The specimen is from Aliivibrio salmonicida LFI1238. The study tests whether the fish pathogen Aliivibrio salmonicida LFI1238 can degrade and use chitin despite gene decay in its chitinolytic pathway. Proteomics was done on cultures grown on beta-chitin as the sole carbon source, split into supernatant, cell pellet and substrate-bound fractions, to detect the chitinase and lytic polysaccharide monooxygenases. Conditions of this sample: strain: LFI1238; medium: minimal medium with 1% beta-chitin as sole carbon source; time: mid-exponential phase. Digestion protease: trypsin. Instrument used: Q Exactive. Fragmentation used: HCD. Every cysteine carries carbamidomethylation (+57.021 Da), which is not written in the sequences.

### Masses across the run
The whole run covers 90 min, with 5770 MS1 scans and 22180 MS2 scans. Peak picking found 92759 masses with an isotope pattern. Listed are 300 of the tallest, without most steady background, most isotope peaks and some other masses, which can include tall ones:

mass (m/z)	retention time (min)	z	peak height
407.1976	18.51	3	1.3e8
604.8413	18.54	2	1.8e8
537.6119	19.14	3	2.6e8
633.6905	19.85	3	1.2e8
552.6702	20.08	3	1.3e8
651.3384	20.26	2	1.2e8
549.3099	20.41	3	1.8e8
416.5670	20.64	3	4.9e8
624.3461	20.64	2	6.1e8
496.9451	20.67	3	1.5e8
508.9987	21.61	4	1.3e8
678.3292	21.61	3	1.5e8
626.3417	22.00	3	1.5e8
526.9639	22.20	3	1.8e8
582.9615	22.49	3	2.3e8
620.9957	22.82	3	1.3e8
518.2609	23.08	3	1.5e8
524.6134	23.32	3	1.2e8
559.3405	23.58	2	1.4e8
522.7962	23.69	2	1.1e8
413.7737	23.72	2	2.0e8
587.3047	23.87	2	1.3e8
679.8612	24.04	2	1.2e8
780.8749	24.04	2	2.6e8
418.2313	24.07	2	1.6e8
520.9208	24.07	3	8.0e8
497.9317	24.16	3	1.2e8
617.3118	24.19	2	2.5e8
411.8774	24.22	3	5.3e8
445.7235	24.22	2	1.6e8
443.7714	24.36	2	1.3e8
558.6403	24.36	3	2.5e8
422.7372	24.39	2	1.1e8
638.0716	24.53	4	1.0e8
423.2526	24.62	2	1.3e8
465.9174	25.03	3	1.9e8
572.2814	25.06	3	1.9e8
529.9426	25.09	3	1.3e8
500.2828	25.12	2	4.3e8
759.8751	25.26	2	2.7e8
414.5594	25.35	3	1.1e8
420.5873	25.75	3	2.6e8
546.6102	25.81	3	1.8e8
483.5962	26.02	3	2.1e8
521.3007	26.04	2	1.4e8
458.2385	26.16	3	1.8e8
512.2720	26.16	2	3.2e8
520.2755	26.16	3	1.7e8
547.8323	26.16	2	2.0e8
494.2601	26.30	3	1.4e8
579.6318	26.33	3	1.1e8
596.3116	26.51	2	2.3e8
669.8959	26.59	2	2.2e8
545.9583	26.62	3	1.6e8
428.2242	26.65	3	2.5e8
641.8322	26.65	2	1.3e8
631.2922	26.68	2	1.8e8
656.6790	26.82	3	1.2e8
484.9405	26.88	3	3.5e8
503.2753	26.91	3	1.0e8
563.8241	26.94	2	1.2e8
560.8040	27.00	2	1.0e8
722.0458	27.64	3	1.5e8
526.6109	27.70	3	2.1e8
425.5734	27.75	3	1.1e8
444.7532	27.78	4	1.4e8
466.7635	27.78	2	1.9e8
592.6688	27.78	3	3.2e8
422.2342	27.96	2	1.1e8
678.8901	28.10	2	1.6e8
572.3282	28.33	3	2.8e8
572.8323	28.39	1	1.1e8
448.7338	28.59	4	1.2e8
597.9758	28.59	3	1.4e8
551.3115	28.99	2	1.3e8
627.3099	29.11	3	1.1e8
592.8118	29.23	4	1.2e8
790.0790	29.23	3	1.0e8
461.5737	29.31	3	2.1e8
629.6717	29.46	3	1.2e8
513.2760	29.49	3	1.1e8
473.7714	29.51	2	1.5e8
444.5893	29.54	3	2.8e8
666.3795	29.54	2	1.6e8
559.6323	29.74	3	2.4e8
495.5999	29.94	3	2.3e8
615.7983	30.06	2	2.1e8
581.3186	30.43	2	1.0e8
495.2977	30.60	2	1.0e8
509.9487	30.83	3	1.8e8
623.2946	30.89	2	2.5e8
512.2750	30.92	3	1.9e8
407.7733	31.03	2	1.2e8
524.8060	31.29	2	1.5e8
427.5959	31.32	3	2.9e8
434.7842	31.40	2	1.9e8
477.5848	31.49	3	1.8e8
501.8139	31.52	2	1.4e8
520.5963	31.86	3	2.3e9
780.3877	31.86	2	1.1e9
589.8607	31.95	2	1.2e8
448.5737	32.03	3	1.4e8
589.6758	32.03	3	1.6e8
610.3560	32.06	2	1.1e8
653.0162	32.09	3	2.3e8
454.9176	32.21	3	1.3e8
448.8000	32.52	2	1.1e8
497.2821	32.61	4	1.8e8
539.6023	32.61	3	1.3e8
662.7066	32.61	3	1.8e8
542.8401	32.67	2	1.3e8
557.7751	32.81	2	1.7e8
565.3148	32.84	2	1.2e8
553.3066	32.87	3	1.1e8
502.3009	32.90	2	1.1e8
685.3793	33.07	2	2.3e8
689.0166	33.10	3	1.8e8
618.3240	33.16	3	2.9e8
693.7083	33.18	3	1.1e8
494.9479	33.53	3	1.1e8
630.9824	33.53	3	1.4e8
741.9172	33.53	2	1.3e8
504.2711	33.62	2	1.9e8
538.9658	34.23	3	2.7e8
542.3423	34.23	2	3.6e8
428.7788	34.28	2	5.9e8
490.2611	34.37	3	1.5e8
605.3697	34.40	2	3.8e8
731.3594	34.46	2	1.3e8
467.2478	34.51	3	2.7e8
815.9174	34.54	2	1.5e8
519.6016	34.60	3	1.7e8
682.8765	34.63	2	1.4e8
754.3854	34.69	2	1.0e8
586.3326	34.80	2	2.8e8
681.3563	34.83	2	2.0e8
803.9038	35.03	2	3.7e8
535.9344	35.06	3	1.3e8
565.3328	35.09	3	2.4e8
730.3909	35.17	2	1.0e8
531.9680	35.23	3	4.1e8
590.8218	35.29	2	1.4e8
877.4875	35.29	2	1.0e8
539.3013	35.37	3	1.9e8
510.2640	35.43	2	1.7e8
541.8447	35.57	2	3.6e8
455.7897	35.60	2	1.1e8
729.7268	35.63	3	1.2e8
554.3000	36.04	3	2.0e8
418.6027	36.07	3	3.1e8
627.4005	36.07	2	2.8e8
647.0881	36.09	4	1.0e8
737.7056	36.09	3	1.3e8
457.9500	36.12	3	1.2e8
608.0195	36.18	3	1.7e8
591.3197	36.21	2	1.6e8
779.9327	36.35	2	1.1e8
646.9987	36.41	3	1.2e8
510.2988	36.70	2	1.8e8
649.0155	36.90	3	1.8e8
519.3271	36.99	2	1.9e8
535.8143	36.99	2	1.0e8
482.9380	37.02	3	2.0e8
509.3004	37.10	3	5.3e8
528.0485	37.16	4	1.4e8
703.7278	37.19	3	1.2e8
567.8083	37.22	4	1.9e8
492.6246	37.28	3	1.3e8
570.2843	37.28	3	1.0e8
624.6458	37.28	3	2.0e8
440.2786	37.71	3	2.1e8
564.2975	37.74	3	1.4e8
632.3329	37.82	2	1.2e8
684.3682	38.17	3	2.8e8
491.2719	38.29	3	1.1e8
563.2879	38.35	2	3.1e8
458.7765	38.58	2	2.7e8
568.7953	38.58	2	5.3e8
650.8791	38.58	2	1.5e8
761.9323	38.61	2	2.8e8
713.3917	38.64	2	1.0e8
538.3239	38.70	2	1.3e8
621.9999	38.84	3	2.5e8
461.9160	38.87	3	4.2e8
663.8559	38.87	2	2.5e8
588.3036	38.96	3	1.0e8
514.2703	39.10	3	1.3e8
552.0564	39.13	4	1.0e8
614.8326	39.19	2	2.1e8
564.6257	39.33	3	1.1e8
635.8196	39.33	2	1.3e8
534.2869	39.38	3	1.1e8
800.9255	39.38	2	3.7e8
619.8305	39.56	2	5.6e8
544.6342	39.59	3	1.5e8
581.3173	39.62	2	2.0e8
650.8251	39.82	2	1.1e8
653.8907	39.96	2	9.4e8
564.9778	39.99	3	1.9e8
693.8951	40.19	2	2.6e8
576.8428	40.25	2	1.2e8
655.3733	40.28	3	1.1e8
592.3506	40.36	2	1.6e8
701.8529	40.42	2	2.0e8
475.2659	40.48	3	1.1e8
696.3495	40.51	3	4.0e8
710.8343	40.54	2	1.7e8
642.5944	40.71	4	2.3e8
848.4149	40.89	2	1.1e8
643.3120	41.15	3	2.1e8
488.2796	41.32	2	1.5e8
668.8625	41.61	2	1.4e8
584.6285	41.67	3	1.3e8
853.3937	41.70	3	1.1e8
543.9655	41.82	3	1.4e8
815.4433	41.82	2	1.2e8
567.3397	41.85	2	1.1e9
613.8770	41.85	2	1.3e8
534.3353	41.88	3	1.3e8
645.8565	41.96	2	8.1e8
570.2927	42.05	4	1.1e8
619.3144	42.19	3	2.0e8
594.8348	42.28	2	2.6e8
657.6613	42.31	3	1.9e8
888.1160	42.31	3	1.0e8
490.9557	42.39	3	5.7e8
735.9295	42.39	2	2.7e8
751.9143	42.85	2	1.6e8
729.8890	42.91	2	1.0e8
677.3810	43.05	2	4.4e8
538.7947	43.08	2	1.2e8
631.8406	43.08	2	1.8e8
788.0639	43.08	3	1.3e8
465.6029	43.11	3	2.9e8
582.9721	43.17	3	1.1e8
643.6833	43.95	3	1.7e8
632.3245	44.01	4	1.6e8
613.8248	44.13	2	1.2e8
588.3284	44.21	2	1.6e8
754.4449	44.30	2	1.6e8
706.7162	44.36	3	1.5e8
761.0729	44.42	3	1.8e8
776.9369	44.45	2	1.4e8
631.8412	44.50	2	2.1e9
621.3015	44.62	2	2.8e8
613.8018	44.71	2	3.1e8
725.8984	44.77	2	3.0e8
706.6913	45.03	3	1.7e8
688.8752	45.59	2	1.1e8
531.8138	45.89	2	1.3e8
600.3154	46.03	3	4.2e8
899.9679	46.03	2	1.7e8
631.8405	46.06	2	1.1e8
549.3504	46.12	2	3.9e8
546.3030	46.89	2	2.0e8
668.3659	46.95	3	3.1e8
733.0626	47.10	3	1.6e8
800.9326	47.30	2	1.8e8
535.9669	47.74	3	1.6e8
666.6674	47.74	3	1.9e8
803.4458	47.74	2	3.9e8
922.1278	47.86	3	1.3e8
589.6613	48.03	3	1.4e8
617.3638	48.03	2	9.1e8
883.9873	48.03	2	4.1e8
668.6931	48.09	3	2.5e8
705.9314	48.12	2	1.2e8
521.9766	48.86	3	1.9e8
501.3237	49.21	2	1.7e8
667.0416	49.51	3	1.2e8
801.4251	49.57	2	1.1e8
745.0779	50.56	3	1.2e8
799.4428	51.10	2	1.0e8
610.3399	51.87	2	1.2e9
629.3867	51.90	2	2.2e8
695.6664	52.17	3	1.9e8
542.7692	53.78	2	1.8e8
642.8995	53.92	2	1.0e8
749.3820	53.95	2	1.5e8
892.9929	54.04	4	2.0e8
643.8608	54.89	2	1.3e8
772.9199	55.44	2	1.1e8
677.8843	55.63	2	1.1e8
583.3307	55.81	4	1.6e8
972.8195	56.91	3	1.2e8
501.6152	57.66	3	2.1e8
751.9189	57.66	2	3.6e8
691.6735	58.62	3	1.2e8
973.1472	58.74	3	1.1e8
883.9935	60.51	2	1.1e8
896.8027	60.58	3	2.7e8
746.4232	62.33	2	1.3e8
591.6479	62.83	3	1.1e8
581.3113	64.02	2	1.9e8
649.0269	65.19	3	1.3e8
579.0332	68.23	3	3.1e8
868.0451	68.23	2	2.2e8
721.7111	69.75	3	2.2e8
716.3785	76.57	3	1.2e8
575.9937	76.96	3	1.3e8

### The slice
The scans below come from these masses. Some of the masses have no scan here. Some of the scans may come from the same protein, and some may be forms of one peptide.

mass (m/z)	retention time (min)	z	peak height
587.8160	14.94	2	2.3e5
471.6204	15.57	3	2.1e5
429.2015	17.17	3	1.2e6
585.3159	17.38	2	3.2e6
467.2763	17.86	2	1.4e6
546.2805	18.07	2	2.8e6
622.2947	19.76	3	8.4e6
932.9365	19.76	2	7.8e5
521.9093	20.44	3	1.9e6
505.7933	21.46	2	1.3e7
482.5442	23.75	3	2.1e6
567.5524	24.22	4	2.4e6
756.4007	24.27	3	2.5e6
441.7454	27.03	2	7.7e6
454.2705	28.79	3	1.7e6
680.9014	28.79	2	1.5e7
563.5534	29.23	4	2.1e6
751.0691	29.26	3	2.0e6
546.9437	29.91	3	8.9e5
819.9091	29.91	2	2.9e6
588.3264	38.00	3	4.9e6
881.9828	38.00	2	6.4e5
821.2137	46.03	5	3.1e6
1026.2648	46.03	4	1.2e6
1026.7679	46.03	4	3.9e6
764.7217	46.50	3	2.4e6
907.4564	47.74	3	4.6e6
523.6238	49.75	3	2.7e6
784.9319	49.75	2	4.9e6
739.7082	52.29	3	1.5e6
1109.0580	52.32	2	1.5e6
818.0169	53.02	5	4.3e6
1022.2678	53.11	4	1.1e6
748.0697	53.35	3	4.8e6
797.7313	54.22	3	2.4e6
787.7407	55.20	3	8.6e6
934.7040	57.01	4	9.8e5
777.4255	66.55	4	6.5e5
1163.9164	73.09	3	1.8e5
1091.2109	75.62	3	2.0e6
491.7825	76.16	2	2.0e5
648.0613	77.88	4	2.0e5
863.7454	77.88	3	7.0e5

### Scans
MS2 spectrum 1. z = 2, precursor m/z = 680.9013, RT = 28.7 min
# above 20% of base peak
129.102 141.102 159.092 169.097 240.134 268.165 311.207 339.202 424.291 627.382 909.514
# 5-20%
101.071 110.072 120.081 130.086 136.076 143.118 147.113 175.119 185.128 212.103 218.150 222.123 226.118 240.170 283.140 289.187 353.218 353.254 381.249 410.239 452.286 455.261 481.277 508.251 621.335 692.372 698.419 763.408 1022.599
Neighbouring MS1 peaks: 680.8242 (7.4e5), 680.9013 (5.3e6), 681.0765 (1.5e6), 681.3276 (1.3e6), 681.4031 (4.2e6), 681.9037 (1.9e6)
Match: APAVIPNAPQIAAK, secure, 99%
Source protein: serine-type D-Ala-D-Ala carboxypeptidase (dacA, B6EIF6)
Matched peaks: {"y9": 909.514, "b4": 339.202, "b2": 169.097, "b3": 240.134, "a4": 311.207, "internal PAV": 268.165, "a2": 141.102, "y6": 627.382, "a5": 424.291, "y1-H2O": 129.102, "b5": 452.286, "internal PAVI": 381.249, "internal PQ": 226.118, "y10": 1022.599, "internal PNAPQI": 621.335, "internal PNA": 283.140, "y9^2": 455.261, "y1": 147.113, "internal PNAPQ": 508.251, "internal APQI": 410.239, "y7": 698.419, "b3-H2O": 222.123, "imm(Q)": 101.071, "y3": 289.187, "internal IA": 185.128, "internal PN": 212.103, "y2": 218.150, "internal PQIAA": 481.277, "y1-NH3": 130.086}

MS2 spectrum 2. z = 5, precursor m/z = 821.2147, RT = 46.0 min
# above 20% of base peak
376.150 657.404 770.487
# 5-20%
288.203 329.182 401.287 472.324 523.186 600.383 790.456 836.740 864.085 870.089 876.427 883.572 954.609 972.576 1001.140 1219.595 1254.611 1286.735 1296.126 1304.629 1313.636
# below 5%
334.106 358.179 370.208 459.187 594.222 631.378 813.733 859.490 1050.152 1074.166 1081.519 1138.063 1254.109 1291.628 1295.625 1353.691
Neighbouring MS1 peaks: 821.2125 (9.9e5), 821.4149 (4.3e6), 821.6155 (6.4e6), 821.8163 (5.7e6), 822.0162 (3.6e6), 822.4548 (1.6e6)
Match: TLNLQNTHFANVHGLDRDDLYSTPYDM[Oxidation]ALIGQALIR, probable, 90%
Source protein: serine-type D-Ala-D-Ala carboxypeptidase (dacA, B6EIF6)
Matched peaks: {"y6": 657.404, "y7": 770.487, "internal PYD": 376.150, "y8": 883.572, "internal PYDM[Oxidation]": 523.186, "y5": 600.383, "b26^3": 1001.140, "y4": 472.324, "b23-H2O^2": 1304.629, "y9": 954.609, "b3": 329.182, "b11": 1254.611, "b23^2": 1313.636, "b21^2": 1219.595, "y2": 288.203, "y3": 401.287, "internal PYDM[Oxidation]A": 594.222, "b20^2": 1138.063, "b27^3": 1050.152, "internal IGQA": 370.208, "b22-H2O^2": 1254.109, "b12": 1353.691, "internal DM[Oxidation]A": 334.106, "b19^2": 1081.519}

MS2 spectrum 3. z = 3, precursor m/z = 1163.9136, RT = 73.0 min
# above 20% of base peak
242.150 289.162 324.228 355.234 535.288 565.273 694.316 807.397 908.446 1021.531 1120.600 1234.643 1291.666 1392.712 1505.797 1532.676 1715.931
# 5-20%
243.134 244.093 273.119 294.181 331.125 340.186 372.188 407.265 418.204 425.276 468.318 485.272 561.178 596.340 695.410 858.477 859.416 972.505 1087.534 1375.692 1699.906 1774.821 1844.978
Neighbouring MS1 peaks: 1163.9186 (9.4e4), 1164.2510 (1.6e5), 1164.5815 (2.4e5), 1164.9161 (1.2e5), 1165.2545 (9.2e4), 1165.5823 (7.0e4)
Match: LQLLEDM[Oxidation]IDDSGADIEPIITGNVLTLEFENR, secure, 99%
Source protein: Iron-sulfur cluster assembly protein CyaY (cyaY, B6EP83)
Matched peaks: {"y8": 1021.531, "y12": 1392.712, "y11": 1291.666, "y7": 908.446, "y15": 1715.931, "y5": 694.316, "y4": 565.273, "b2": 242.150, "b3": 355.234, "y13": 1505.797, "y2": 289.162, "y6": 807.397, "y10": 1234.643, "y9": 1120.600, "internal PII": 324.228, "b14": 1532.676, "b8": 972.505, "b7": 859.416, "internal PIIT": 425.276, "internal IEP": 340.186, "y3": 418.204, "internal DSGA": 331.125, "y12-NH3": 1375.692, "internal LE": 243.134, "internal TGNV": 372.188, "b4": 468.318, "internal TGN": 273.119, "internal EN": 244.093, "internal PIITGN": 596.340, "b9": 1087.534, "y15^2": 858.477, "y16": 1844.978}

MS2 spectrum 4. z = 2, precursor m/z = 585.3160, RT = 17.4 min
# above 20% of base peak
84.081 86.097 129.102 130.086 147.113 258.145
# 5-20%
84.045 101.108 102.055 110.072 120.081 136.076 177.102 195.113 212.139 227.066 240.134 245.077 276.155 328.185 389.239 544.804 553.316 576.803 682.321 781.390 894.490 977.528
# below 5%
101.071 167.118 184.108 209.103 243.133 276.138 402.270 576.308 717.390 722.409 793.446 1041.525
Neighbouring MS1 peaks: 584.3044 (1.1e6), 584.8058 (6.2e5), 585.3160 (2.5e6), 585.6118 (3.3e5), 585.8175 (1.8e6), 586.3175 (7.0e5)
Match: KM[Oxidation]TASFVLEK, secure, 99%
Source protein: serine-type D-Ala-D-Ala carboxypeptidase (dacA, B6EIF6)
Matched peaks: {"imm(K-NH3)": 84.081, "y1-H2O": 129.102, "y1": 147.113, "y1-NH3": 130.086, "imm(L/I)": 86.097, "y2-H2O": 258.145, "y2": 276.155, "imm(E-H2O)": 84.045, "p-CH4SO^2": 553.316, "imm(E)": 102.055, "b2-CH4SO": 212.139, "y3": 389.239, "a1": 101.108, "b7": 781.390, "p-NH3^2": 576.803, "y9-CH4SO": 977.528, "imm(F)": 120.081, "b6": 682.321, "b2": 276.138, "y7": 793.446, "y6": 722.409, "internal LE": 243.133, "y9": 1041.525, "b7-CH4SO": 717.390, "p-H2O^2": 576.308}

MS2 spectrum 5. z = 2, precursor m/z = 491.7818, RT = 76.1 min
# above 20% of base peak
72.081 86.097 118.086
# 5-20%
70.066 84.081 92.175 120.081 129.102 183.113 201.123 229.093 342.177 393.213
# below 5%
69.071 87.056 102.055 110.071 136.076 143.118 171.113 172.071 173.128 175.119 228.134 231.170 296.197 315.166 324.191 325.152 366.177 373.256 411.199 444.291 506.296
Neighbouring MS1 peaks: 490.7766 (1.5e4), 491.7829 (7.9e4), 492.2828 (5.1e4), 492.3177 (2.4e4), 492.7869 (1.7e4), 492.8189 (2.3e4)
Match: [Gln->pyro-Glu]-QVISINGGLV, outside chance, 30%
Source protein: 3-oxoacyl-[acyl-carrier-protein] reductase (fabG, B6EI37), if the peptide is right
Matched peaks: {"imm(L/I)": 86.097, "imm(V)": 72.081, "y1": 118.086, "a2": 183.113, "internal NGG": 229.093, "internal IS": 201.123, "b4-H2O": 393.213, "internal INGG": 342.177, "internal NG": 172.071, "internal GL-CO": 143.118, "internal GL": 171.113, "internal IS-CO": 173.128, "b3": 324.191, "a3": 296.197, "internal IN": 228.134, "y2": 231.170, "b5-H2O": 506.296, "imm(N)": 87.056, "internal SIN": 315.166}

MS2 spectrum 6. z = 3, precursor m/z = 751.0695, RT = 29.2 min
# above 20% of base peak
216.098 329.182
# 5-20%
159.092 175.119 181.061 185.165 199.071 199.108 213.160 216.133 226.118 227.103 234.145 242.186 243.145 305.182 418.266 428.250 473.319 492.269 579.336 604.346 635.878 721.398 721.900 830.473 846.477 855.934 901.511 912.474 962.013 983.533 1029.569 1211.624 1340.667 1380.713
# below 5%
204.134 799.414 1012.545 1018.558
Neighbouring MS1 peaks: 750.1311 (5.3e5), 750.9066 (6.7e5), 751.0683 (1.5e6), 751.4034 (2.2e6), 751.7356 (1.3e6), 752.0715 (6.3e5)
Match: SQIVINKQEPMHEIWLASK, secure, 99%
Source protein: Iron-sulfur cluster assembly protein CyaY (cyaY, B6EP83)
Matched peaks: {"b2": 216.098, "b3": 329.182, "y2": 234.145, "y10": 1211.624, "y3": 305.182, "internal IV-CO": 185.165, "b4": 428.250, "internal IV": 213.160, "internal NK": 243.145, "b2-NH3": 199.071, "y5": 604.346, "y15^2": 912.474, "y4": 418.266, "y16^2": 962.013, "y14^2": 855.934, "imm(W)": 159.092, "internal EP": 227.103, "y7": 846.477, "internal EP-CO": 199.108, "y11": 1340.667, "y8": 983.533, "y2-H2O": 216.133, "y8^2": 492.269, "y17^2": 1018.558}

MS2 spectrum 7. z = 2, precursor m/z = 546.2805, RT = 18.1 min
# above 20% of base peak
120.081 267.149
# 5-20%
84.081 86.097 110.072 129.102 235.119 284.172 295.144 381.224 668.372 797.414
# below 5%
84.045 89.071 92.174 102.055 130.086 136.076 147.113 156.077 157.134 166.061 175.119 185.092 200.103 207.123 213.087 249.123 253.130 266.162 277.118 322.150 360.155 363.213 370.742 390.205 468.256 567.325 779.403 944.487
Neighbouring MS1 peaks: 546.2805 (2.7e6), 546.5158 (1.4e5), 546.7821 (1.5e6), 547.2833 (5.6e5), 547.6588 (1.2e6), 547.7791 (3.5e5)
Match: FFETVSPHK, secure, 99%
Source protein: serine-type D-Ala-D-Ala carboxypeptidase (dacA, B6EIF6)
Matched peaks: {"imm(F)": 120.081, "a2": 267.149, "y3": 381.224, "b2": 295.144, "y1-H2O": 129.102, "internal PH": 235.119, "y6": 668.372, "y7": 797.414, "imm(H)": 110.072, "y2": 284.172, "imm(K-NH3)": 84.081, "y4": 468.256, "y2-H2O": 266.162, "internal FE": 277.118, "y1-NH3": 130.086, "y1": 147.113, "internal FE-CO": 249.123, "y7-H2O": 779.403, "y5": 567.325, "imm(E)": 102.055, "y3-H2O": 363.213, "internal PH-CO": 207.123, "imm(E-H2O)": 84.045, "y7-H2O^2": 390.205, "internal SP": 185.092, "y8": 944.487, "internal SPH": 322.150}

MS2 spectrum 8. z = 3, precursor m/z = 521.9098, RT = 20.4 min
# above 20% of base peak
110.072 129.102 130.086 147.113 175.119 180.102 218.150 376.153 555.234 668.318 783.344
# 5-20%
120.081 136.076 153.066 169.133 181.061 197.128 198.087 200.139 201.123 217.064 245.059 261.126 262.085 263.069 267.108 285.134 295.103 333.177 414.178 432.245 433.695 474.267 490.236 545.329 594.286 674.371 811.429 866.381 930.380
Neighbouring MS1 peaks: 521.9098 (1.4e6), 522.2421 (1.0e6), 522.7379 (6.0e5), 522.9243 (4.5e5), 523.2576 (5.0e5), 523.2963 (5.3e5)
Match: M[Oxidation]NNTEFHELVDAK, secure, 99%
Source protein: Iron-sulfur cluster assembly protein CyaY (cyaY, B6EP83)
Matched peaks: {"y2": 218.150, "y1-H2O": 129.102, "imm(H)": 110.072, "y1": 147.113, "y1-NH3": 130.086, "imm(F)": 120.081, "y6": 674.371, "y3": 333.177, "b2-CH4SO": 198.087, "y2-H2O": 200.139, "y2-NH3": 201.123, "y5": 545.329, "b2": 262.085, "y7": 811.429, "y4": 432.245, "internal EFH": 414.178, "b2-NH3": 245.059}

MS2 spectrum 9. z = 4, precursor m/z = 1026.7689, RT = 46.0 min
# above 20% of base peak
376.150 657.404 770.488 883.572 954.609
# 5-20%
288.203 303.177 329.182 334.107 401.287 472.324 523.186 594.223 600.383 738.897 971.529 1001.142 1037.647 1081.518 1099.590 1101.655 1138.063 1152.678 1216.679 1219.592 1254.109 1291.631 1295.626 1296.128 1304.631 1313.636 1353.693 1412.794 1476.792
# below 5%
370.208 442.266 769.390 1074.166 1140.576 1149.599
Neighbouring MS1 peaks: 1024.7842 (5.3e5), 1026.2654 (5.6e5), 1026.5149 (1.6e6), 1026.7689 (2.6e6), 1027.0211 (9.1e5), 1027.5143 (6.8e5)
Match: TLNLQNTHFANVHGLDRDDLYSTPYDM[Oxidation]ALIGQALIR via the M+2 peak, secure, 99%
Source protein: serine-type D-Ala-D-Ala carboxypeptidase (dacA, B6EIF6)
Matched peaks: {"y6": 657.404, "y7": 770.488, "y8": 883.572, "internal PYD": 376.150, "y9": 954.609, "b3": 329.182, "b23-H2O^2": 1304.631, "internal PYDM[Oxidation]": 523.186, "y13^2": 738.897, "b21^2": 1219.592, "y4": 472.324, "internal PYDM[Oxidation]A": 594.223, "y5": 600.383, "b23^2": 1313.636, "y10-CH4SO": 1037.647, "y11-CH4SO": 1152.678, "b19^2": 1081.518, "y11": 1216.679, "y13-CH4SO": 1412.794, "internal DM[Oxidation]A": 334.107, "b22-H2O^2": 1254.109, "b12": 1353.693, "y2": 288.203, "b26^3": 1001.142, "y3": 401.287, "y13": 1476.792, "b20^2": 1138.063, "b4": 442.266, "internal IGQA": 370.208, "b10": 1140.576}

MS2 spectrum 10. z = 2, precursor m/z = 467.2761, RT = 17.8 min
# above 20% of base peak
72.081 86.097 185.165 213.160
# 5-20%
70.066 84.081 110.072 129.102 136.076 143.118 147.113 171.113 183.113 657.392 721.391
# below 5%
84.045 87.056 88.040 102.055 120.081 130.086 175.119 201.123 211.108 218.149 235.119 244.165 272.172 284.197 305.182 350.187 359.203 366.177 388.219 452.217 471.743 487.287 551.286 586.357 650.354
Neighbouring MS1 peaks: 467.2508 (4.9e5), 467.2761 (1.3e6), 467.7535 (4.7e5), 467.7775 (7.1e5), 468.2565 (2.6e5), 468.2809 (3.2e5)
Match: LVAVVM[Oxidation]GTK, secure, 99%
Source protein: serine-type D-Ala-D-Ala carboxypeptidase (dacA, B6EIF6)
Matched peaks: {"imm(L/I)": 86.097, "a2": 185.165, "imm(V)": 72.081, "b2": 213.160, "y1-H2O": 129.102, "y7-CH4SO": 657.392, "y7": 721.391, "imm(K-NH3)": 84.081, "internal VA-CO": 143.118, "y1": 147.113, "internal VA": 171.113, "b3": 284.197, "y1-NH3": 130.086, "y3": 305.182, "y5": 551.286, "y5-CH4SO": 487.287, "y4-CH4SO": 388.219, "y4": 452.217, "y6-CH4SO": 586.357, "y6": 650.354}

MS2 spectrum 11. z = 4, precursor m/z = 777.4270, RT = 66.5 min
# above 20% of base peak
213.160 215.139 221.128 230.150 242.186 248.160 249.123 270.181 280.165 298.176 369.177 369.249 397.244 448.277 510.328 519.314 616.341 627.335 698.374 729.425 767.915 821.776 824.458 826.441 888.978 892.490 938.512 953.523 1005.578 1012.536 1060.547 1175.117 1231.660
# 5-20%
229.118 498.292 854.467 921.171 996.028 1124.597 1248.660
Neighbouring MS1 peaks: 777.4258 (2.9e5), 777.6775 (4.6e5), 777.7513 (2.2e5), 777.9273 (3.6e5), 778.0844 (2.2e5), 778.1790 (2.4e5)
Match: FTPSLVITKEDVELGFERLDNALASLTK, probable, 90%
Source protein: Acetylornithine aminotransferase (aruC, B6EML3)
Matched peaks: {"a2": 221.128, "internal PSL": 298.176, "internal PSLV": 397.244, "y14^2": 767.915, "b2": 249.123, "y26^3": 953.523, "internal PSL-H2O": 280.165, "y2": 248.160, "y19^2": 1060.547, "y21^2": 1175.117, "y15^2": 824.458, "b11": 1231.660, "y2-H2O": 230.150, "y4": 448.277, "y17^2": 938.512, "b16^2": 888.978, "internal IT": 215.139, "internal LV": 213.160, "y5": 519.314, "internal PSLVI": 510.328, "y20^2": 1124.597, "y23^3": 854.467, "y25^3": 921.171, "y18^2": 996.028, "internal VE": 229.118}

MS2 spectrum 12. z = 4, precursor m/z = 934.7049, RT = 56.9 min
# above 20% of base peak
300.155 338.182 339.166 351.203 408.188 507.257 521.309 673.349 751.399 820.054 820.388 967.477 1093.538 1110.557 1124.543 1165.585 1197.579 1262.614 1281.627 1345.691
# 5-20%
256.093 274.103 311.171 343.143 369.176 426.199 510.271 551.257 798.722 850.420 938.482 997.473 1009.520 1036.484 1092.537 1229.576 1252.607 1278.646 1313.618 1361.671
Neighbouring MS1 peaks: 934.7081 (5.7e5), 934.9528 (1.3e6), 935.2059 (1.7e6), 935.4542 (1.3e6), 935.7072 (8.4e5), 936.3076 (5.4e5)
Match: unknown

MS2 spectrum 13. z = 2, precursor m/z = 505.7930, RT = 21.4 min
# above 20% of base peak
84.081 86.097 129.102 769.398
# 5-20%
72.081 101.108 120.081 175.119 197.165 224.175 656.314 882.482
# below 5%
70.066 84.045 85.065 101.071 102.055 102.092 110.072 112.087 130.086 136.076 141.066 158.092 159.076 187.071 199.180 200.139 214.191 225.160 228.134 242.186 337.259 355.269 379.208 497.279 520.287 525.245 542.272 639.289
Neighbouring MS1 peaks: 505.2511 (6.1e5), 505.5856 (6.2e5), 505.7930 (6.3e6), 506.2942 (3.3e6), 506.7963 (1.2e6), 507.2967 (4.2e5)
Match: KLLNYGFR, secure, 99%
Source protein: serine-type D-Ala-D-Ala carboxypeptidase (dacA, B6EIF6)
Matched peaks: {"imm(K-NH3)": 84.081, "imm(L/I)": 86.097, "y6": 769.398, "a1": 101.108, "y5": 656.314, "y7": 882.482, "y1": 175.119, "b2-H2O": 224.175, "imm(F)": 120.081, "y4": 542.272, "y3": 379.208, "b2": 242.186, "b2-NH3": 225.160, "y1-NH3": 158.092, "b3-H2O": 337.259, "a2": 214.191, "imm(Y)": 136.076, "b3": 355.269, "p-NH3^2": 497.279, "y5-NH3": 639.289, "imm(R-NH3)": 112.087, "y4-NH3": 525.245}

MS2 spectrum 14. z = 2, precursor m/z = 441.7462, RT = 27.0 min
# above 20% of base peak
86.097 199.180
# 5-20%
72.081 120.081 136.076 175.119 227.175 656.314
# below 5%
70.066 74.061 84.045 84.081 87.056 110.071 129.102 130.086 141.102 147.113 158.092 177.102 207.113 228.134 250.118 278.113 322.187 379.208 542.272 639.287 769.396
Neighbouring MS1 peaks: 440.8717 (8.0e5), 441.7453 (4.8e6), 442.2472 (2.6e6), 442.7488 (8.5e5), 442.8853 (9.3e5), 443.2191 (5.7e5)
Relative to scan 13, this peptide measures about 128.09 Da lighter. The peaks in common include scan 13's y1, y3, y4, y5 and y6. Shifted by that mass: that scan's b3 to 227.175 (b2 here).
Match: LLNYGFR, secure, 99%
Source protein: serine-type D-Ala-D-Ala carboxypeptidase (dacA, B6EIF6)
Matched peaks: {"imm(L/I)": 86.097, "a2": 199.180, "imm(Y)": 136.076, "y5": 656.314, "b2": 227.175, "y1": 175.119, "imm(F)": 120.081, "y3": 379.208, "y4": 542.272, "imm(N)": 87.056, "internal NY-CO": 250.118, "y6": 769.396, "y5-NH3": 639.287, "y1-NH3": 158.092, "internal LN": 228.134, "internal NY": 278.113, "y2": 322.187}

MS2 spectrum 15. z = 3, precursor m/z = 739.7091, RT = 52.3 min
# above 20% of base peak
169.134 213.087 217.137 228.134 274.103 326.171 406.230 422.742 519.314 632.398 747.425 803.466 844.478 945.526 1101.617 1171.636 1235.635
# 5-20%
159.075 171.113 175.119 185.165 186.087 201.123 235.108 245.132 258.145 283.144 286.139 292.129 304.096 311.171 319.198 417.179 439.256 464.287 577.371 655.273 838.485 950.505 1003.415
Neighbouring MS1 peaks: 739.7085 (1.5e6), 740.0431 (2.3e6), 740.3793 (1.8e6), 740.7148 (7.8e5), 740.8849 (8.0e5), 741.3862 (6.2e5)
Match: TGDFYAYQGLGVTPDILSTAK, secure, 99%
Source protein: Acetylornithine aminotransferase (aruC, B6EML3)
Matched peaks: {"y8": 844.478, "y9": 945.526, "b3": 274.103, "y8^2": 422.742, "y11": 1101.617, "internal PD": 213.087, "y4": 406.230, "internal PDI": 326.171, "internal GLG": 228.134, "y6": 632.398, "y5": 519.314, "y7": 747.425, "y2-NH3": 201.123, "internal YA": 235.108, "internal YQ": 292.129, "internal QG": 186.087, "internal GVT": 258.145, "b6": 655.273, "b2": 159.075, "internal GL": 171.113, "y3": 319.198, "internal PDIL": 439.256, "b9": 1003.415}
Looks chimeric with: IMGDLM[Oxidation]PELGFLK, 2+, precursor 740.38. Ions: b2 245.132, b4 417.179, y4 464.287, y5 577.371, y7 803.466, y8 950.505, y11 1235.635

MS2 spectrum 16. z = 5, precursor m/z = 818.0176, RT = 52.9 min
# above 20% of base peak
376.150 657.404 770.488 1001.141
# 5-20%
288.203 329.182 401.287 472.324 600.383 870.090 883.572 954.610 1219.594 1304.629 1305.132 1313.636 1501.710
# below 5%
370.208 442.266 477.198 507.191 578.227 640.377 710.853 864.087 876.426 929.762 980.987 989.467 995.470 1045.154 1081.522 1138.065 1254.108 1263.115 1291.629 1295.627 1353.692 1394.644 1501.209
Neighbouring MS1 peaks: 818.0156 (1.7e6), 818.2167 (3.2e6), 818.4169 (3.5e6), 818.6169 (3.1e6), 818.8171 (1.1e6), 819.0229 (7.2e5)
Against scan 2, the neutral mass is about 15.99 Da lighter. Recurring here: that scan's y2, y3, y4, y5, y6, y7, y8 and y9.
Match: TLNLQNTHFANVHGLDRDDLYSTPYDMALIGQALIR, secure, 99%
Source protein: serine-type D-Ala-D-Ala carboxypeptidase (dacA, B6EIF6)
Matched peaks: {"y6": 657.404, "internal PYD": 376.150, "y7": 770.488, "b26^3": 1001.141, "y8": 883.572, "b23-NH3^2": 1305.132, "y5": 600.383, "y4": 472.324, "b26^2+i": 1501.710, "b3": 329.182, "b23^2": 1313.636, "y3": 401.287, "y2": 288.203, "y9": 954.610, "b21^2": 1219.594, "y6-NH3": 640.377, "internal TPYD": 477.198, "b22-H2O^2": 1254.108, "b26^2": 1501.209, "b19^2": 1081.522, "internal PYDM": 507.191, "internal IGQA": 370.208, "b20^2": 1138.065, "b12": 1353.692, "b22^2": 1263.115, "internal PYDMA": 578.227, "b4": 442.266}

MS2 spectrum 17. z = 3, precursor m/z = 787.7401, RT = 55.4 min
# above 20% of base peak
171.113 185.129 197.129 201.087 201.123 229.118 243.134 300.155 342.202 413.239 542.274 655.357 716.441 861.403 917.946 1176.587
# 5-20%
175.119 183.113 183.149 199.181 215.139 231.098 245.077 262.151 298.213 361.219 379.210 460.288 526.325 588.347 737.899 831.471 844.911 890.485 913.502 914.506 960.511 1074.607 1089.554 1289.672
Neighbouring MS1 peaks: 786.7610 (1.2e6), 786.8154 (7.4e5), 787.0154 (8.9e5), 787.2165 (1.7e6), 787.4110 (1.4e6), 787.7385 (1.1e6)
Match: unassigned
Seems to contain ions of: DIIAILGMDELSEEDKQVVSR, 3+, precursor 787.41. Ions: y1 175.119, b2 229.118, y2 262.151, b3 342.202, y3 361.219, b4 413.239, y4 460.288, b5 526.325, y5 588.347, y6 716.441, y7 831.471, y8 960.511, y9 1089.554, y10 1176.587, y11 1289.672

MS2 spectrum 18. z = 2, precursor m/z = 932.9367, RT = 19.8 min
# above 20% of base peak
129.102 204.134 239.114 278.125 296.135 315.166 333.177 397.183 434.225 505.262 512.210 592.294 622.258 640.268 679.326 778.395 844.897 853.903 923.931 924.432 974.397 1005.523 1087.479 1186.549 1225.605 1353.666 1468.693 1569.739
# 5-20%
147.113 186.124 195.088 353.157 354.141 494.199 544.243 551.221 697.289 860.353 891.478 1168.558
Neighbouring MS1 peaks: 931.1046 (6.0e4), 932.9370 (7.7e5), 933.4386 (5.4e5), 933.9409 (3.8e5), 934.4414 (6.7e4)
Match: TGHTDGAGYNLVSSATEGK, secure, 99%
Source protein: serine-type D-Ala-D-Ala carboxypeptidase (dacA, B6EIF6)
Matched peaks: {"y7": 679.326, "b3": 296.135, "y2": 204.134, "y4": 434.225, "p-NH3^2": 924.432, "y12": 1225.605, "y6": 592.294, "y14": 1353.666, "b4": 397.183, "y17^2": 853.903, "p-H2O^2": 923.931, "y16": 1569.739, "y8": 778.395, "internal HT": 239.114, "y3-H2O": 315.166, "b7": 640.268, "y15": 1468.693, "b5": 512.210, "y1-H2O": 129.102, "b12": 1186.549, "y17-H2O^2": 844.897, "b11": 1087.479, "y5": 505.262, "y3": 333.177, "b7-H2O": 622.258, "b10": 974.397, "y10": 1005.523, "b3-H2O": 278.125, "y2-H2O": 186.124, "b9": 860.353, "y1": 147.113, "b5-H2O": 494.199, "internal HTD": 354.141, "b6-H2O": 551.221, "y9": 891.478, "internal GH": 195.088, "b11^2": 544.243, "b8": 697.289}

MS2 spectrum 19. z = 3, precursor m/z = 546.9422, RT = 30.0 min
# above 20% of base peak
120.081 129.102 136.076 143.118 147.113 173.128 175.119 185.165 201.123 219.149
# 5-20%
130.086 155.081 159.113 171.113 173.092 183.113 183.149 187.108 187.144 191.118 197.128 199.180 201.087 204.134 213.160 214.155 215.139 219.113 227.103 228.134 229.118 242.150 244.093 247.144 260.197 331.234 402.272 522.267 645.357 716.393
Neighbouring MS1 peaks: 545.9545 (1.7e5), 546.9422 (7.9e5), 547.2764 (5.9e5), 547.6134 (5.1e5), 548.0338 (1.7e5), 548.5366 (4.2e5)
Match: VFFANSGAEANEAALK, probable, 90%
Source protein: Acetylornithine aminotransferase (aruC, B6EML3)
Matched peaks: {"imm(F)": 120.081, "y1-H2O": 129.102, "y1": 147.113, "a2": 219.149, "y1-NH3": 130.086, "y7": 716.393, "b2": 247.144, "y2": 260.197, "y6": 645.357, "y3": 331.234, "y4": 402.272}

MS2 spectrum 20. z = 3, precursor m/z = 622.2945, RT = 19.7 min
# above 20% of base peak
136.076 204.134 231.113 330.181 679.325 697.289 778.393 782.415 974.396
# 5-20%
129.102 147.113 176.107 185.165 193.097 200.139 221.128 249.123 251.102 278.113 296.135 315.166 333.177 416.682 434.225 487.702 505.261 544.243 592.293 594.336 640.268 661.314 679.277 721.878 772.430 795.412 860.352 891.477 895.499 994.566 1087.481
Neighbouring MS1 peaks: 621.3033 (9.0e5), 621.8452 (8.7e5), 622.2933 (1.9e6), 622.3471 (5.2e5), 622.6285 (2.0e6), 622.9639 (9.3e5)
Same neutral mass as scan 18, in a different charge state and at about the same time. Shared peaks include that scan's y2, y3, y4, y5, y6, y7, y8 and y9.
Match: TGHTDGAGYNLVSSATEGK, secure, 99%
Source protein: serine-type D-Ala-D-Ala carboxypeptidase (dacA, B6EIF6)
Matched peaks: {"y7": 679.325, "imm(Y)": 136.076, "b10": 974.396, "y8": 778.393, "b8": 697.289, "y2": 204.134, "y6": 592.293, "b9": 860.352, "y4": 434.225, "y1-H2O": 129.102, "y3-H2O": 315.166, "b10^2": 487.702, "b11": 1087.481, "y3": 333.177, "b7": 640.268, "y5": 505.261, "b11^2": 544.243, "internal YN": 278.113, "y1": 147.113, "b8-H2O": 679.277, "y9": 891.477, "b3": 296.135, "y7-H2O": 661.314}
Looks chimeric with: FTVLTSPHVNK, 2+, precursor 621.85. Ions: b2 249.123, y5 594.336, y7 782.415, y8 895.499, y9 994.566

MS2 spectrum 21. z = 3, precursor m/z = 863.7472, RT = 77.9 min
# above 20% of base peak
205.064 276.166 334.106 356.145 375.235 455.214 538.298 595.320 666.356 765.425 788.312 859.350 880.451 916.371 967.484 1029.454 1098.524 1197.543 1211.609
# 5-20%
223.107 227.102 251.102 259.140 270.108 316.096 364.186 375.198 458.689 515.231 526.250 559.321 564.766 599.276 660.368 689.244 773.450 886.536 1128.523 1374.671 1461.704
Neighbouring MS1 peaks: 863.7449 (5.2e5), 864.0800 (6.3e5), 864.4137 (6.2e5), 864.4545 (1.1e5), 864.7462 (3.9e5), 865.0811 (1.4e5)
Match: M[Oxidation]GEPEEVAGLVSYLMSDVAGYVTR, secure, 99%
Source protein: 3-oxoacyl-[acyl-carrier-protein] reductase (fabG, B6EI37)
Matched peaks: {"y5": 595.320, "y10": 1098.524, "y9": 967.484, "y6": 666.356, "b3": 334.106, "y7": 765.425, "b9": 916.371, "b10": 1029.454, "y8": 880.451, "y3": 375.235, "b2": 205.064, "y11": 1211.609, "internal EPE": 356.145, "y2": 276.166, "b12-H2O": 1197.543, "b7": 788.312, "y4": 538.298, "internal PEEV": 455.214, "b8": 859.350, "y13": 1461.704, "b11": 1128.523, "internal EP": 227.102, "internal SY": 251.102, "b6": 689.244, "b3-CH4SO": 270.108, "internal SY-CO": 223.107, "internal SYL": 364.186, "y2-NH3": 259.140, "y12": 1374.671, "internal PEEVA": 526.250, "b3-H2O": 316.096}

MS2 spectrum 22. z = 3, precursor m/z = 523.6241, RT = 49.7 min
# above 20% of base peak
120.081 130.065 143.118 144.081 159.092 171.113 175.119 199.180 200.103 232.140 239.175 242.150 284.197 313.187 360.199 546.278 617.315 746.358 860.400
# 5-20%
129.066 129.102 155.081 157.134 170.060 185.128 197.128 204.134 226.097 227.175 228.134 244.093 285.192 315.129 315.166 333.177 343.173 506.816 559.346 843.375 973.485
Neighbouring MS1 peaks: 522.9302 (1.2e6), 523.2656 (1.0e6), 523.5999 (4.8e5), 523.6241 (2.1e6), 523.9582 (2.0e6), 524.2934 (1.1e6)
Match: GLLLGAALNEAWQGR, secure, 99%
Source protein: Acetylornithine aminotransferase (aruC, B6EML3)
Matched peaks: {"y4": 546.278, "a2": 143.118, "y5": 617.315, "b3": 284.197, "b2": 171.113, "y7": 860.400, "y3": 360.199, "imm(W)": 159.092, "internal GAA": 200.103, "y2": 232.140, "y6": 746.358, "y1": 175.119, "internal LL-CO": 199.180, "internal LGAA": 313.187, "internal LGA": 242.150, "internal AL-CO": 157.134, "internal NE": 244.093, "y3-NH3": 343.173, "y8": 973.485, "internal GA": 129.066, "internal LL": 227.175, "y7-NH3": 843.375, "internal LN": 228.134, "internal AL": 185.128, "internal NEA": 315.129}

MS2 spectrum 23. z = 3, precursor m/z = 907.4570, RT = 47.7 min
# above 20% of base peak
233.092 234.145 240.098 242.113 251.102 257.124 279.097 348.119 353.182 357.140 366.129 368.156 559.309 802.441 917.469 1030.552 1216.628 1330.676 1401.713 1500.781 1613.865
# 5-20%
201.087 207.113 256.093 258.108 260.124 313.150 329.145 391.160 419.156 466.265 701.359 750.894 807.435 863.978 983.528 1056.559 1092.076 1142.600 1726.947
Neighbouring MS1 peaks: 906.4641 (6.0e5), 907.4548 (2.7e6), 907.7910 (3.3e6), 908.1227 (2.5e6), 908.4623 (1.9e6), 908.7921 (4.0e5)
Match: YDSATAEQQLLVANWLDSRPEVSK, secure, 99%
Source protein: DUF469 domain-containing protein (VSAL_I1301, B6EK36)
Matched peaks: {"b2": 279.097, "y7": 802.441, "y12": 1401.713, "b3-H2O": 348.119, "y13": 1500.781, "a2": 251.102, "y11": 1330.676, "b3": 366.129, "y8": 917.469, "y9": 1030.552, "y14": 1613.865, "internal EQ-H2O": 240.098, "y5": 559.309, "y10": 1216.628, "internal QQ": 257.124, "y2": 234.145, "internal SAT-H2O": 242.113, "y12^2": 701.359, "y20^2": 1142.600, "b4-H2O": 419.156, "y19^2": 1092.076, "y14^2": 807.435, "y15": 1726.947, "y18^2": 1056.559, "internal EQ": 258.108, "y13^2": 750.894, "internal SAT": 260.124, "y17-NH3^2": 983.528, "internal AEQ": 329.145, "y15^2": 863.978, "internal AE": 201.087}

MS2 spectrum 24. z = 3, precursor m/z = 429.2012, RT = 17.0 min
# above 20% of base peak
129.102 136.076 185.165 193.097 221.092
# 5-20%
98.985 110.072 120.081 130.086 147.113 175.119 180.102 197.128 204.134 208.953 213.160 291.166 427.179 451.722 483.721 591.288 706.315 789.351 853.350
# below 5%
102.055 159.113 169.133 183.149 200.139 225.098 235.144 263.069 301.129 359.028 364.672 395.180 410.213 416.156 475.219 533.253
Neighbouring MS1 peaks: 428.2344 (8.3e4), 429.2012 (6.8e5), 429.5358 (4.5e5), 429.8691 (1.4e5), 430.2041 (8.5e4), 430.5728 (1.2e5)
Match: GYVLM[Oxidation]DYHSGK, secure, 99%
Source protein: serine-type D-Ala-D-Ala carboxypeptidase (dacA, B6EIF6)
Matched peaks: {"a2": 193.097, "imm(Y)": 136.076, "internal VL-CO": 185.165, "b2": 221.092, "y1-H2O": 129.102, "imm(H)": 110.072, "y8^2": 483.721, "y6": 706.315, "y3": 291.166, "internal VL": 213.160, "y7^2": 427.179, "y7": 853.350, "y1": 147.113, "y7-CH4SO": 789.351, "y5": 591.288, "y1-NH3": 130.086, "y8-CH4SO^2": 451.722, "y2": 204.134, "y7-CH4SO^2": 395.180, "internal DYH": 416.156, "y4-H2O": 410.213, "internal HS": 225.098, "internal YH": 301.129, "y9^2": 533.253, "internal M[Oxidation]D": 263.069, "internal VLM[Oxidation]D": 475.219}

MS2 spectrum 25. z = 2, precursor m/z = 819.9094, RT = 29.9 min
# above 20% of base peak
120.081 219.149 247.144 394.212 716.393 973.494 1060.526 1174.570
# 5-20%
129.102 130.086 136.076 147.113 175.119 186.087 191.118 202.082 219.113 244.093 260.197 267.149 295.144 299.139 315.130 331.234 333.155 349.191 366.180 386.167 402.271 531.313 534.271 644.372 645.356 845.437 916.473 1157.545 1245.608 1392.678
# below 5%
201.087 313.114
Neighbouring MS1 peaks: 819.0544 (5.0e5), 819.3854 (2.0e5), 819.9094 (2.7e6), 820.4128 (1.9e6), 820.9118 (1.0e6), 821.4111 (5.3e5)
Same neutral mass as scan 19, at another charge and at about the same time. Recurring here: scan 19's b2, y1, y2, y3, y4, y6 and y7.
Match: VFFANSGAEANEAALK, secure, 99%
Source protein: Acetylornithine aminotransferase (aruC, B6EML3)
Matched peaks: {"b2": 247.144, "imm(F)": 120.081, "a2": 219.149, "y10": 973.494, "b3": 394.212, "y11": 1060.526, "y12": 1174.570, "y7": 716.393, "y8": 845.437, "y1-H2O": 129.102, "internal FA": 219.113, "y1": 147.113, "y4": 402.271, "y13": 1245.608, "internal FF-CO": 267.149, "internal FF": 295.144, "y3": 331.234, "y9": 916.473, "internal FA-CO": 191.118, "y6": 645.356, "y2": 260.197, "internal FAN": 333.155, "internal NS": 202.082, "internal EAN": 315.130, "y12-NH3": 1157.545, "y1-NH3": 130.086, "internal FFA": 366.180, "y5": 531.313, "internal AEAN": 386.167, "y14": 1392.678, "internal AN": 186.087, "internal NE": 244.093, "internal AE": 201.087}

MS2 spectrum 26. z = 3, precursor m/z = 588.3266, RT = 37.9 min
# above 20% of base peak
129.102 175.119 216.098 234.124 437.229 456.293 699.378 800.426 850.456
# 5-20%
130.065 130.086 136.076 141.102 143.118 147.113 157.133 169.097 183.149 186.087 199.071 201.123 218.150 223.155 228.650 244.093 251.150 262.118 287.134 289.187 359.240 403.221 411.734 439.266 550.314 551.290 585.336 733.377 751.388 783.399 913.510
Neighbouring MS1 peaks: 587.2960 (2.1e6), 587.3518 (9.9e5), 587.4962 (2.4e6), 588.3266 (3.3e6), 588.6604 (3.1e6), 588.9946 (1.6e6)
Match: LWHLSNVLTNEPAIR, probable, 95%
Source protein: Acetylornithine aminotransferase (aruC, B6EML3)
Matched peaks: {"y4": 456.293, "y7": 800.426, "b7": 850.456, "y6": 699.378, "y1": 175.119, "internal TN": 216.098, "b3": 437.229, "b6": 751.388, "y4-NH3": 439.266, "internal HL": 251.150, "y5": 585.336, "y7-NH3": 783.399, "internal LS": 201.123, "y8": 913.510, "internal PA-CO": 141.102, "y3": 359.240, "y4^2": 228.650, "b4": 550.314, "internal NE": 244.093, "internal PA": 169.097, "b6-H2O": 733.377, "internal HL-CO": 223.155}

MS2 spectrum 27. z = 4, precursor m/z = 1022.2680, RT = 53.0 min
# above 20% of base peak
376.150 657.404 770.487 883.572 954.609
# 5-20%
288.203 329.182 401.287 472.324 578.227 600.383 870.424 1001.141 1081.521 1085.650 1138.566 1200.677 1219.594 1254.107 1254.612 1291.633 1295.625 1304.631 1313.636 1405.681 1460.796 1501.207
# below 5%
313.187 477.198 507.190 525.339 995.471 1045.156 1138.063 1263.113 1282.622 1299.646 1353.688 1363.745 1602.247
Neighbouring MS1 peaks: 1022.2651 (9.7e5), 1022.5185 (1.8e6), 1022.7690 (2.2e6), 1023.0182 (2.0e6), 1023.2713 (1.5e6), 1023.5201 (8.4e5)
Same neutral mass as scan 16, at another charge and at about the same time. Recurring here: that scan's y2, y3, y4, y5, y6, y7, y8 and y9.
Match: TLNLQNTHFANVHGLDRDDLYSTPYDMALIGQALIR, secure, 99%
Source protein: serine-type D-Ala-D-Ala carboxypeptidase (dacA, B6EIF6)
Matched peaks: {"y6": 657.404, "y7": 770.487, "internal PYD": 376.150, "y8": 883.572, "y9": 954.609, "b26^3": 1001.141, "y10": 1085.650, "y11": 1200.677, "b3": 329.182, "y5": 600.383, "b11": 1254.612, "y13": 1460.796, "y4": 472.324, "b21^2": 1219.594, "b23^2": 1313.636, "b26^2": 1501.207, "internal PYDMA": 578.227, "y2": 288.203, "b19^2": 1081.521, "b20^2+i": 1138.566, "b22-H2O^2": 1254.107, "y3": 401.287, "b12": 1353.688, "y12": 1363.745, "internal TPYD": 477.198, "internal PYDM": 507.190, "b22^2": 1263.113, "b20^2": 1138.063, "b28^2": 1602.247, "internal QAL": 313.187}

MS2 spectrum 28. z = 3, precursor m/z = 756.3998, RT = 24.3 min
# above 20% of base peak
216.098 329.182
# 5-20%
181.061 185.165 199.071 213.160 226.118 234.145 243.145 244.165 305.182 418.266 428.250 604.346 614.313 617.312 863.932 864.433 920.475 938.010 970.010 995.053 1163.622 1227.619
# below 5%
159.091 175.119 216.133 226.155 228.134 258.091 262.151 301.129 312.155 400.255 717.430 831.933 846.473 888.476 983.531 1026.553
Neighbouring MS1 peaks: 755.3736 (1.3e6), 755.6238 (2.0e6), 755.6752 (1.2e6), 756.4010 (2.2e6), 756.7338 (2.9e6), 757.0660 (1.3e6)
Against scan 6, the neutral mass is about 15.99 Da heavier. Shared peaks include scan 6's b3, b4, y2, y3, y4, y5, y7 and y8. Shifted by that mass, divided by the ion's charge: scan 6's y10 to 1227.619, y14^2 to 863.932, y15^2 to 920.475, y16^2 to 970.010, y17^2 to 1026.553.
Match: SQIVINKQEPM[Oxidation]HEIWLASK, secure, 99%
Source protein: Iron-sulfur cluster assembly protein CyaY (cyaY, B6EP83)
Matched peaks: {"b2": 216.098, "b3": 329.182, "y2": 234.145, "y3": 305.182, "b4": 428.250, "internal IV-CO": 185.165, "y10-CH4SO": 1163.622, "internal IV": 213.160, "y5": 604.346, "y10": 1227.619, "b2-NH3": 199.071, "y4": 418.266, "internal NK": 243.145, "y14^2+i": 864.433, "y16^2": 970.010, "y15^2": 920.475, "y16-CH4SO^2": 938.010, "y14^2": 863.932, "y10^2": 614.313, "y8": 983.531, "y15-CH4SO^2": 888.476, "y17^2": 1026.553, "y6": 717.430, "y7": 846.473, "y14-CH4SO^2": 831.933, "y2-H2O": 216.133, "b3-NH3": 312.155, "imm(W)": 159.091, "y4-H2O": 400.255, "internal IN": 228.134}

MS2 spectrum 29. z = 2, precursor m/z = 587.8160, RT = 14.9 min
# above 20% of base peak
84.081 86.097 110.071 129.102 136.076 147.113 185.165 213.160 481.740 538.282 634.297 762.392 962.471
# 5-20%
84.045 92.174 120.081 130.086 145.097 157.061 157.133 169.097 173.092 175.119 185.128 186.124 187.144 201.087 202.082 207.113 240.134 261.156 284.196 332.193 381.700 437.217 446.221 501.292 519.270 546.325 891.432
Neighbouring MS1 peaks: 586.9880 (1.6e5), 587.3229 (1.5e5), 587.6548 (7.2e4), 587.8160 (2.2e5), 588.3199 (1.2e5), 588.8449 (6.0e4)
Match: VLAEKDMNVR, secure, 99%
Source protein: serine-type D-Ala-D-Ala carboxypeptidase (dacA, B6EIF6)
Matched peaks: {"imm(L/I)": 86.097, "a2": 185.165, "b2": 213.160, "imm(K-NH3)": 84.081, "y8": 962.471, "y8^2": 481.740, "y9^2": 538.282, "y5": 634.297, "y6": 762.392, "y4": 519.270, "y1": 175.119, "y6^2": 381.700, "y7": 891.432, "b3": 284.196, "internal AE-CO": 173.092, "y7-H2O^2": 437.217, "internal AE": 201.087, "internal LA": 185.128, "imm(E-H2O)": 84.045, "internal LA-CO": 157.133, "y7^2": 446.221}

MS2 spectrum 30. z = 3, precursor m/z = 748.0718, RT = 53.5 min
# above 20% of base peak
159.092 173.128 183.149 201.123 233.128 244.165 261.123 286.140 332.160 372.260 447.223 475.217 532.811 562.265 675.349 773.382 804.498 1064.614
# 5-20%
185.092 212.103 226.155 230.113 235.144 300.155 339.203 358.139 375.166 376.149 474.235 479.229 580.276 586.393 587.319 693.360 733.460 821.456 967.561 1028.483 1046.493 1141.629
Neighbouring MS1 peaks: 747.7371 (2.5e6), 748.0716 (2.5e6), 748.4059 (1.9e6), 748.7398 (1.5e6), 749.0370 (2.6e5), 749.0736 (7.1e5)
Match: QTYVLADWSLPYAFTIKPK via the M+1 peak, probable, 90%
Matched peaks: {"y9": 1064.614, "internal SL-CO": 173.128, "imm(W)": 159.092, "internal PY-CO": 233.128, "y2": 244.165, "internal PYA": 332.160, "internal PY": 261.123, "b4-NH3": 475.217, "y3": 372.260, "y7": 804.498, "y9^2": 532.811, "b7-H2O": 773.382, "internal SL": 201.123, "y6": 733.460, "b2": 230.113, "y8": 967.561, "b2-H2O": 212.103, "internal PYAFTI": 693.360, "y2-H2O": 226.155, "internal LAD": 300.155, "b4-H2O": 474.235, "internal PYAFT": 580.276, "y5": 586.393, "b3-H2O": 375.166, "b5-H2O": 587.319, "b9-H2O": 1046.493, "internal PYAF": 479.229, "b3-NH3": 376.149}

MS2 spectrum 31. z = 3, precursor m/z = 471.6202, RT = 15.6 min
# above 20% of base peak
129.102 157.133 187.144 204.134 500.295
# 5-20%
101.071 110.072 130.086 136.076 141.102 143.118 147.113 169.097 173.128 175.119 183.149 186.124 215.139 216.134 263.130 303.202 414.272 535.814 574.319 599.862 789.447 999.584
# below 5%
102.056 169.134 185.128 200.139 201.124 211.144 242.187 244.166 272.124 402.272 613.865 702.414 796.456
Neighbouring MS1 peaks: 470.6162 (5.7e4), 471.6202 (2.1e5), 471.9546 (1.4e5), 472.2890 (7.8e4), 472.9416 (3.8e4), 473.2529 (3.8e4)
Match: TLKAPISKGDVVGK, secure, 99%
Source protein: serine-type D-Ala-D-Ala carboxypeptidase (dacA, B6EIF6)
Matched peaks: {"y1-H2O": 129.102, "a2": 187.144, "y2": 204.134, "y10^2": 500.295, "y1": 147.113, "y1-NH3": 130.086, "b2": 215.139, "internal PI-CO": 183.149, "y6": 574.319, "internal IS-CO": 173.128, "y11^2": 535.814, "y2-H2O": 186.124, "y8": 789.447, "y12^2": 599.862, "b4": 414.272, "internal SK": 216.134, "internal AP-CO": 141.102, "internal AP": 169.097, "y3": 303.202, "y10": 999.584, "y4": 402.272, "internal IS": 201.124, "internal GDV": 272.124, "internal PI": 211.144, "y7": 702.414, "internal KA": 200.139, "internal LK": 242.187}

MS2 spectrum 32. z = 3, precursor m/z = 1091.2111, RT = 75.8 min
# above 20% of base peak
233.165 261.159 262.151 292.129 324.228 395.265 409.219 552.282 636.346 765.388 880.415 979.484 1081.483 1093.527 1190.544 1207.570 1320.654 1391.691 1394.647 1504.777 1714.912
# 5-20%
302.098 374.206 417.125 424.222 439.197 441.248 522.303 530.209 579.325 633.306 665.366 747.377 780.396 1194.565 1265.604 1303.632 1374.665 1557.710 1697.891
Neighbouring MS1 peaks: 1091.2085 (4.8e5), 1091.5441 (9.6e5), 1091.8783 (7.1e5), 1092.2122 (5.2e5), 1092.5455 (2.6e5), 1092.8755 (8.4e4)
Match: LFYQIDGEDIAEYPLLALNNVDEGGIFSR, secure, 99%
Source protein: serine-type D-Ala-D-Ala carboxypeptidase (dacA, B6EIF6)
Matched peaks: {"y11": 1207.570, "y8": 880.415, "y13": 1391.691, "y7": 765.388, "y12": 1320.654, "y6": 636.346, "y3": 409.219, "internal PLL": 324.228, "y10": 1093.527, "b12": 1394.647, "internal YQ": 292.129, "y9": 979.484, "b2": 261.159, "y2": 262.151, "b9": 1081.483, "y16": 1714.912, "internal PLLA": 395.265, "a2": 233.165, "b4": 552.282, "y14": 1504.777, "y11-NH3": 1190.544, "b13": 1557.710, "b10": 1194.565, "b5": 665.366, "y13-NH3": 1374.665, "y12-NH3": 1303.632, "internal FYQ": 439.197, "b3": 424.222, "y7-H2O": 747.377, "y5": 579.325, "b11": 1265.604, "y16-NH3": 1697.891, "internal YPL": 374.206, "b6": 780.396, "internal DGE": 302.098, "internal DGED": 417.125, "internal LNNV": 441.248, "y4": 522.303}

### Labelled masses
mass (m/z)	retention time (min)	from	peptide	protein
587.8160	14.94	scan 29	VLAEKDMNVR	dacA
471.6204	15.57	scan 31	TLKAPISKGDVVGK	dacA
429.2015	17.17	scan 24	GYVLM[Oxidation]DYHSGK	dacA
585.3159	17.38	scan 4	KM[Oxidation]TASFVLEK	dacA
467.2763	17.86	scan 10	LVAVVM[Oxidation]GTK	dacA
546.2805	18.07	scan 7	FFETVSPHK	dacA
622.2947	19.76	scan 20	TGHTDGAGYNLVSSATEGK	dacA
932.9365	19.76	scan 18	TGHTDGAGYNLVSSATEGK	dacA
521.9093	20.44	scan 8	M[Oxidation]NNTEFHELVDAK	cyaY
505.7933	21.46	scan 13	KLLNYGFR	dacA
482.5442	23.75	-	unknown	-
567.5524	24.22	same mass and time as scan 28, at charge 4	SQIVINKQEPM[Oxidation]HEIWLASK	cyaY
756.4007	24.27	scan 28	SQIVINKQEPM[Oxidation]HEIWLASK	cyaY
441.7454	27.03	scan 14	LLNYGFR	dacA
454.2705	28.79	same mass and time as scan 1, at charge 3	APAVIPNAPQIAAK	dacA
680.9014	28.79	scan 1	APAVIPNAPQIAAK	dacA
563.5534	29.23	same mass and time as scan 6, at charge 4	SQIVINKQEPMHEIWLASK	cyaY
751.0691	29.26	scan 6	SQIVINKQEPMHEIWLASK	cyaY
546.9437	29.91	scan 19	VFFANSGAEANEAALK	aruC
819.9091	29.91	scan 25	VFFANSGAEANEAALK	aruC
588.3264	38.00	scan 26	LWHLSNVLTNEPAIR	aruC
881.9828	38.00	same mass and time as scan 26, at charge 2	LWHLSNVLTNEPAIR	aruC
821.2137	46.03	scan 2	TLNLQNTHFANVHGLDRDDLYSTPYDM[Oxidation]ALIGQALIR	dacA
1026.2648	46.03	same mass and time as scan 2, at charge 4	TLNLQNTHFANVHGLDRDDLYSTPYDM[Oxidation]ALIGQALIR	dacA
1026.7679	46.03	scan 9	TLNLQNTHFANVHGLDRDDLYSTPYDM[Oxidation]ALIGQALIR via the M+2 peak	dacA
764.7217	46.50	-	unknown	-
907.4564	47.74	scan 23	YDSATAEQQLLVANWLDSRPEVSK	DUF469 domain-containing protein (B6EK36)
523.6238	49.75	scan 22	GLLLGAALNEAWQGR	aruC
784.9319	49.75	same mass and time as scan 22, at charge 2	GLLLGAALNEAWQGR	aruC
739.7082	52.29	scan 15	TGDFYAYQGLGVTPDILSTAK	aruC
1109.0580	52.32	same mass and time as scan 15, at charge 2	TGDFYAYQGLGVTPDILSTAK	aruC
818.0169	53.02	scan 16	TLNLQNTHFANVHGLDRDDLYSTPYDMALIGQALIR	dacA
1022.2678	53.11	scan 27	TLNLQNTHFANVHGLDRDDLYSTPYDMALIGQALIR	dacA
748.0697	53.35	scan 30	QTYVLADWSLPYAFTIKPK via the M+1 peak	-
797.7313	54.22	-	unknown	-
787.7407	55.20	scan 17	unknown	-
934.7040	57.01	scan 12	unknown	-
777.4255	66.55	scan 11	FTPSLVITKEDVELGFERLDNALASLTK	aruC
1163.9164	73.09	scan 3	LQLLEDM[Oxidation]IDDSGADIEPIITGNVLTLEFENR	cyaY
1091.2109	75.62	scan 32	LFYQIDGEDIAEYPLLALNNVDEGGIFSR	dacA
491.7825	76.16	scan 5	[Gln->pyro-Glu]-QVISINGGLV (only a guess)	fabG, if the peptide is right
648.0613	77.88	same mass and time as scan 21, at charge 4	M[Oxidation]GEPEEVAGLVSYLMSDVAGYVTR	fabG
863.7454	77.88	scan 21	M[Oxidation]GEPEEVAGLVSYLMSDVAGYVTR	fabG

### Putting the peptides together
- Scans 1, 2, 4, 7, 9, 10, 13, 14, 16, 18, 20, 24, 27, 29, 31 and 32: 12 peptides of serine-type D-Ala-D-Ala carboxypeptidase (dacA, B6EIF6). These scans cover residues 26-60, 157-192, 232-250, 253-261, 272-288 and 325-377 of its 391 residues.
- Scans 3, 6, 8 and 28: 3 peptides of Iron-sulfur cluster assembly protein CyaY (cyaY, B6EP83). These scans cover residues 1-63 of its 104 residues.
- Scans 11, 15, 19, 22, 25 and 26: 5 peptides of Acetylornithine aminotransferase (aruC, B6EML3). These scans cover residues 73-87, 101-116, 234-254, 338-352 and 377-404 of its 404 residues.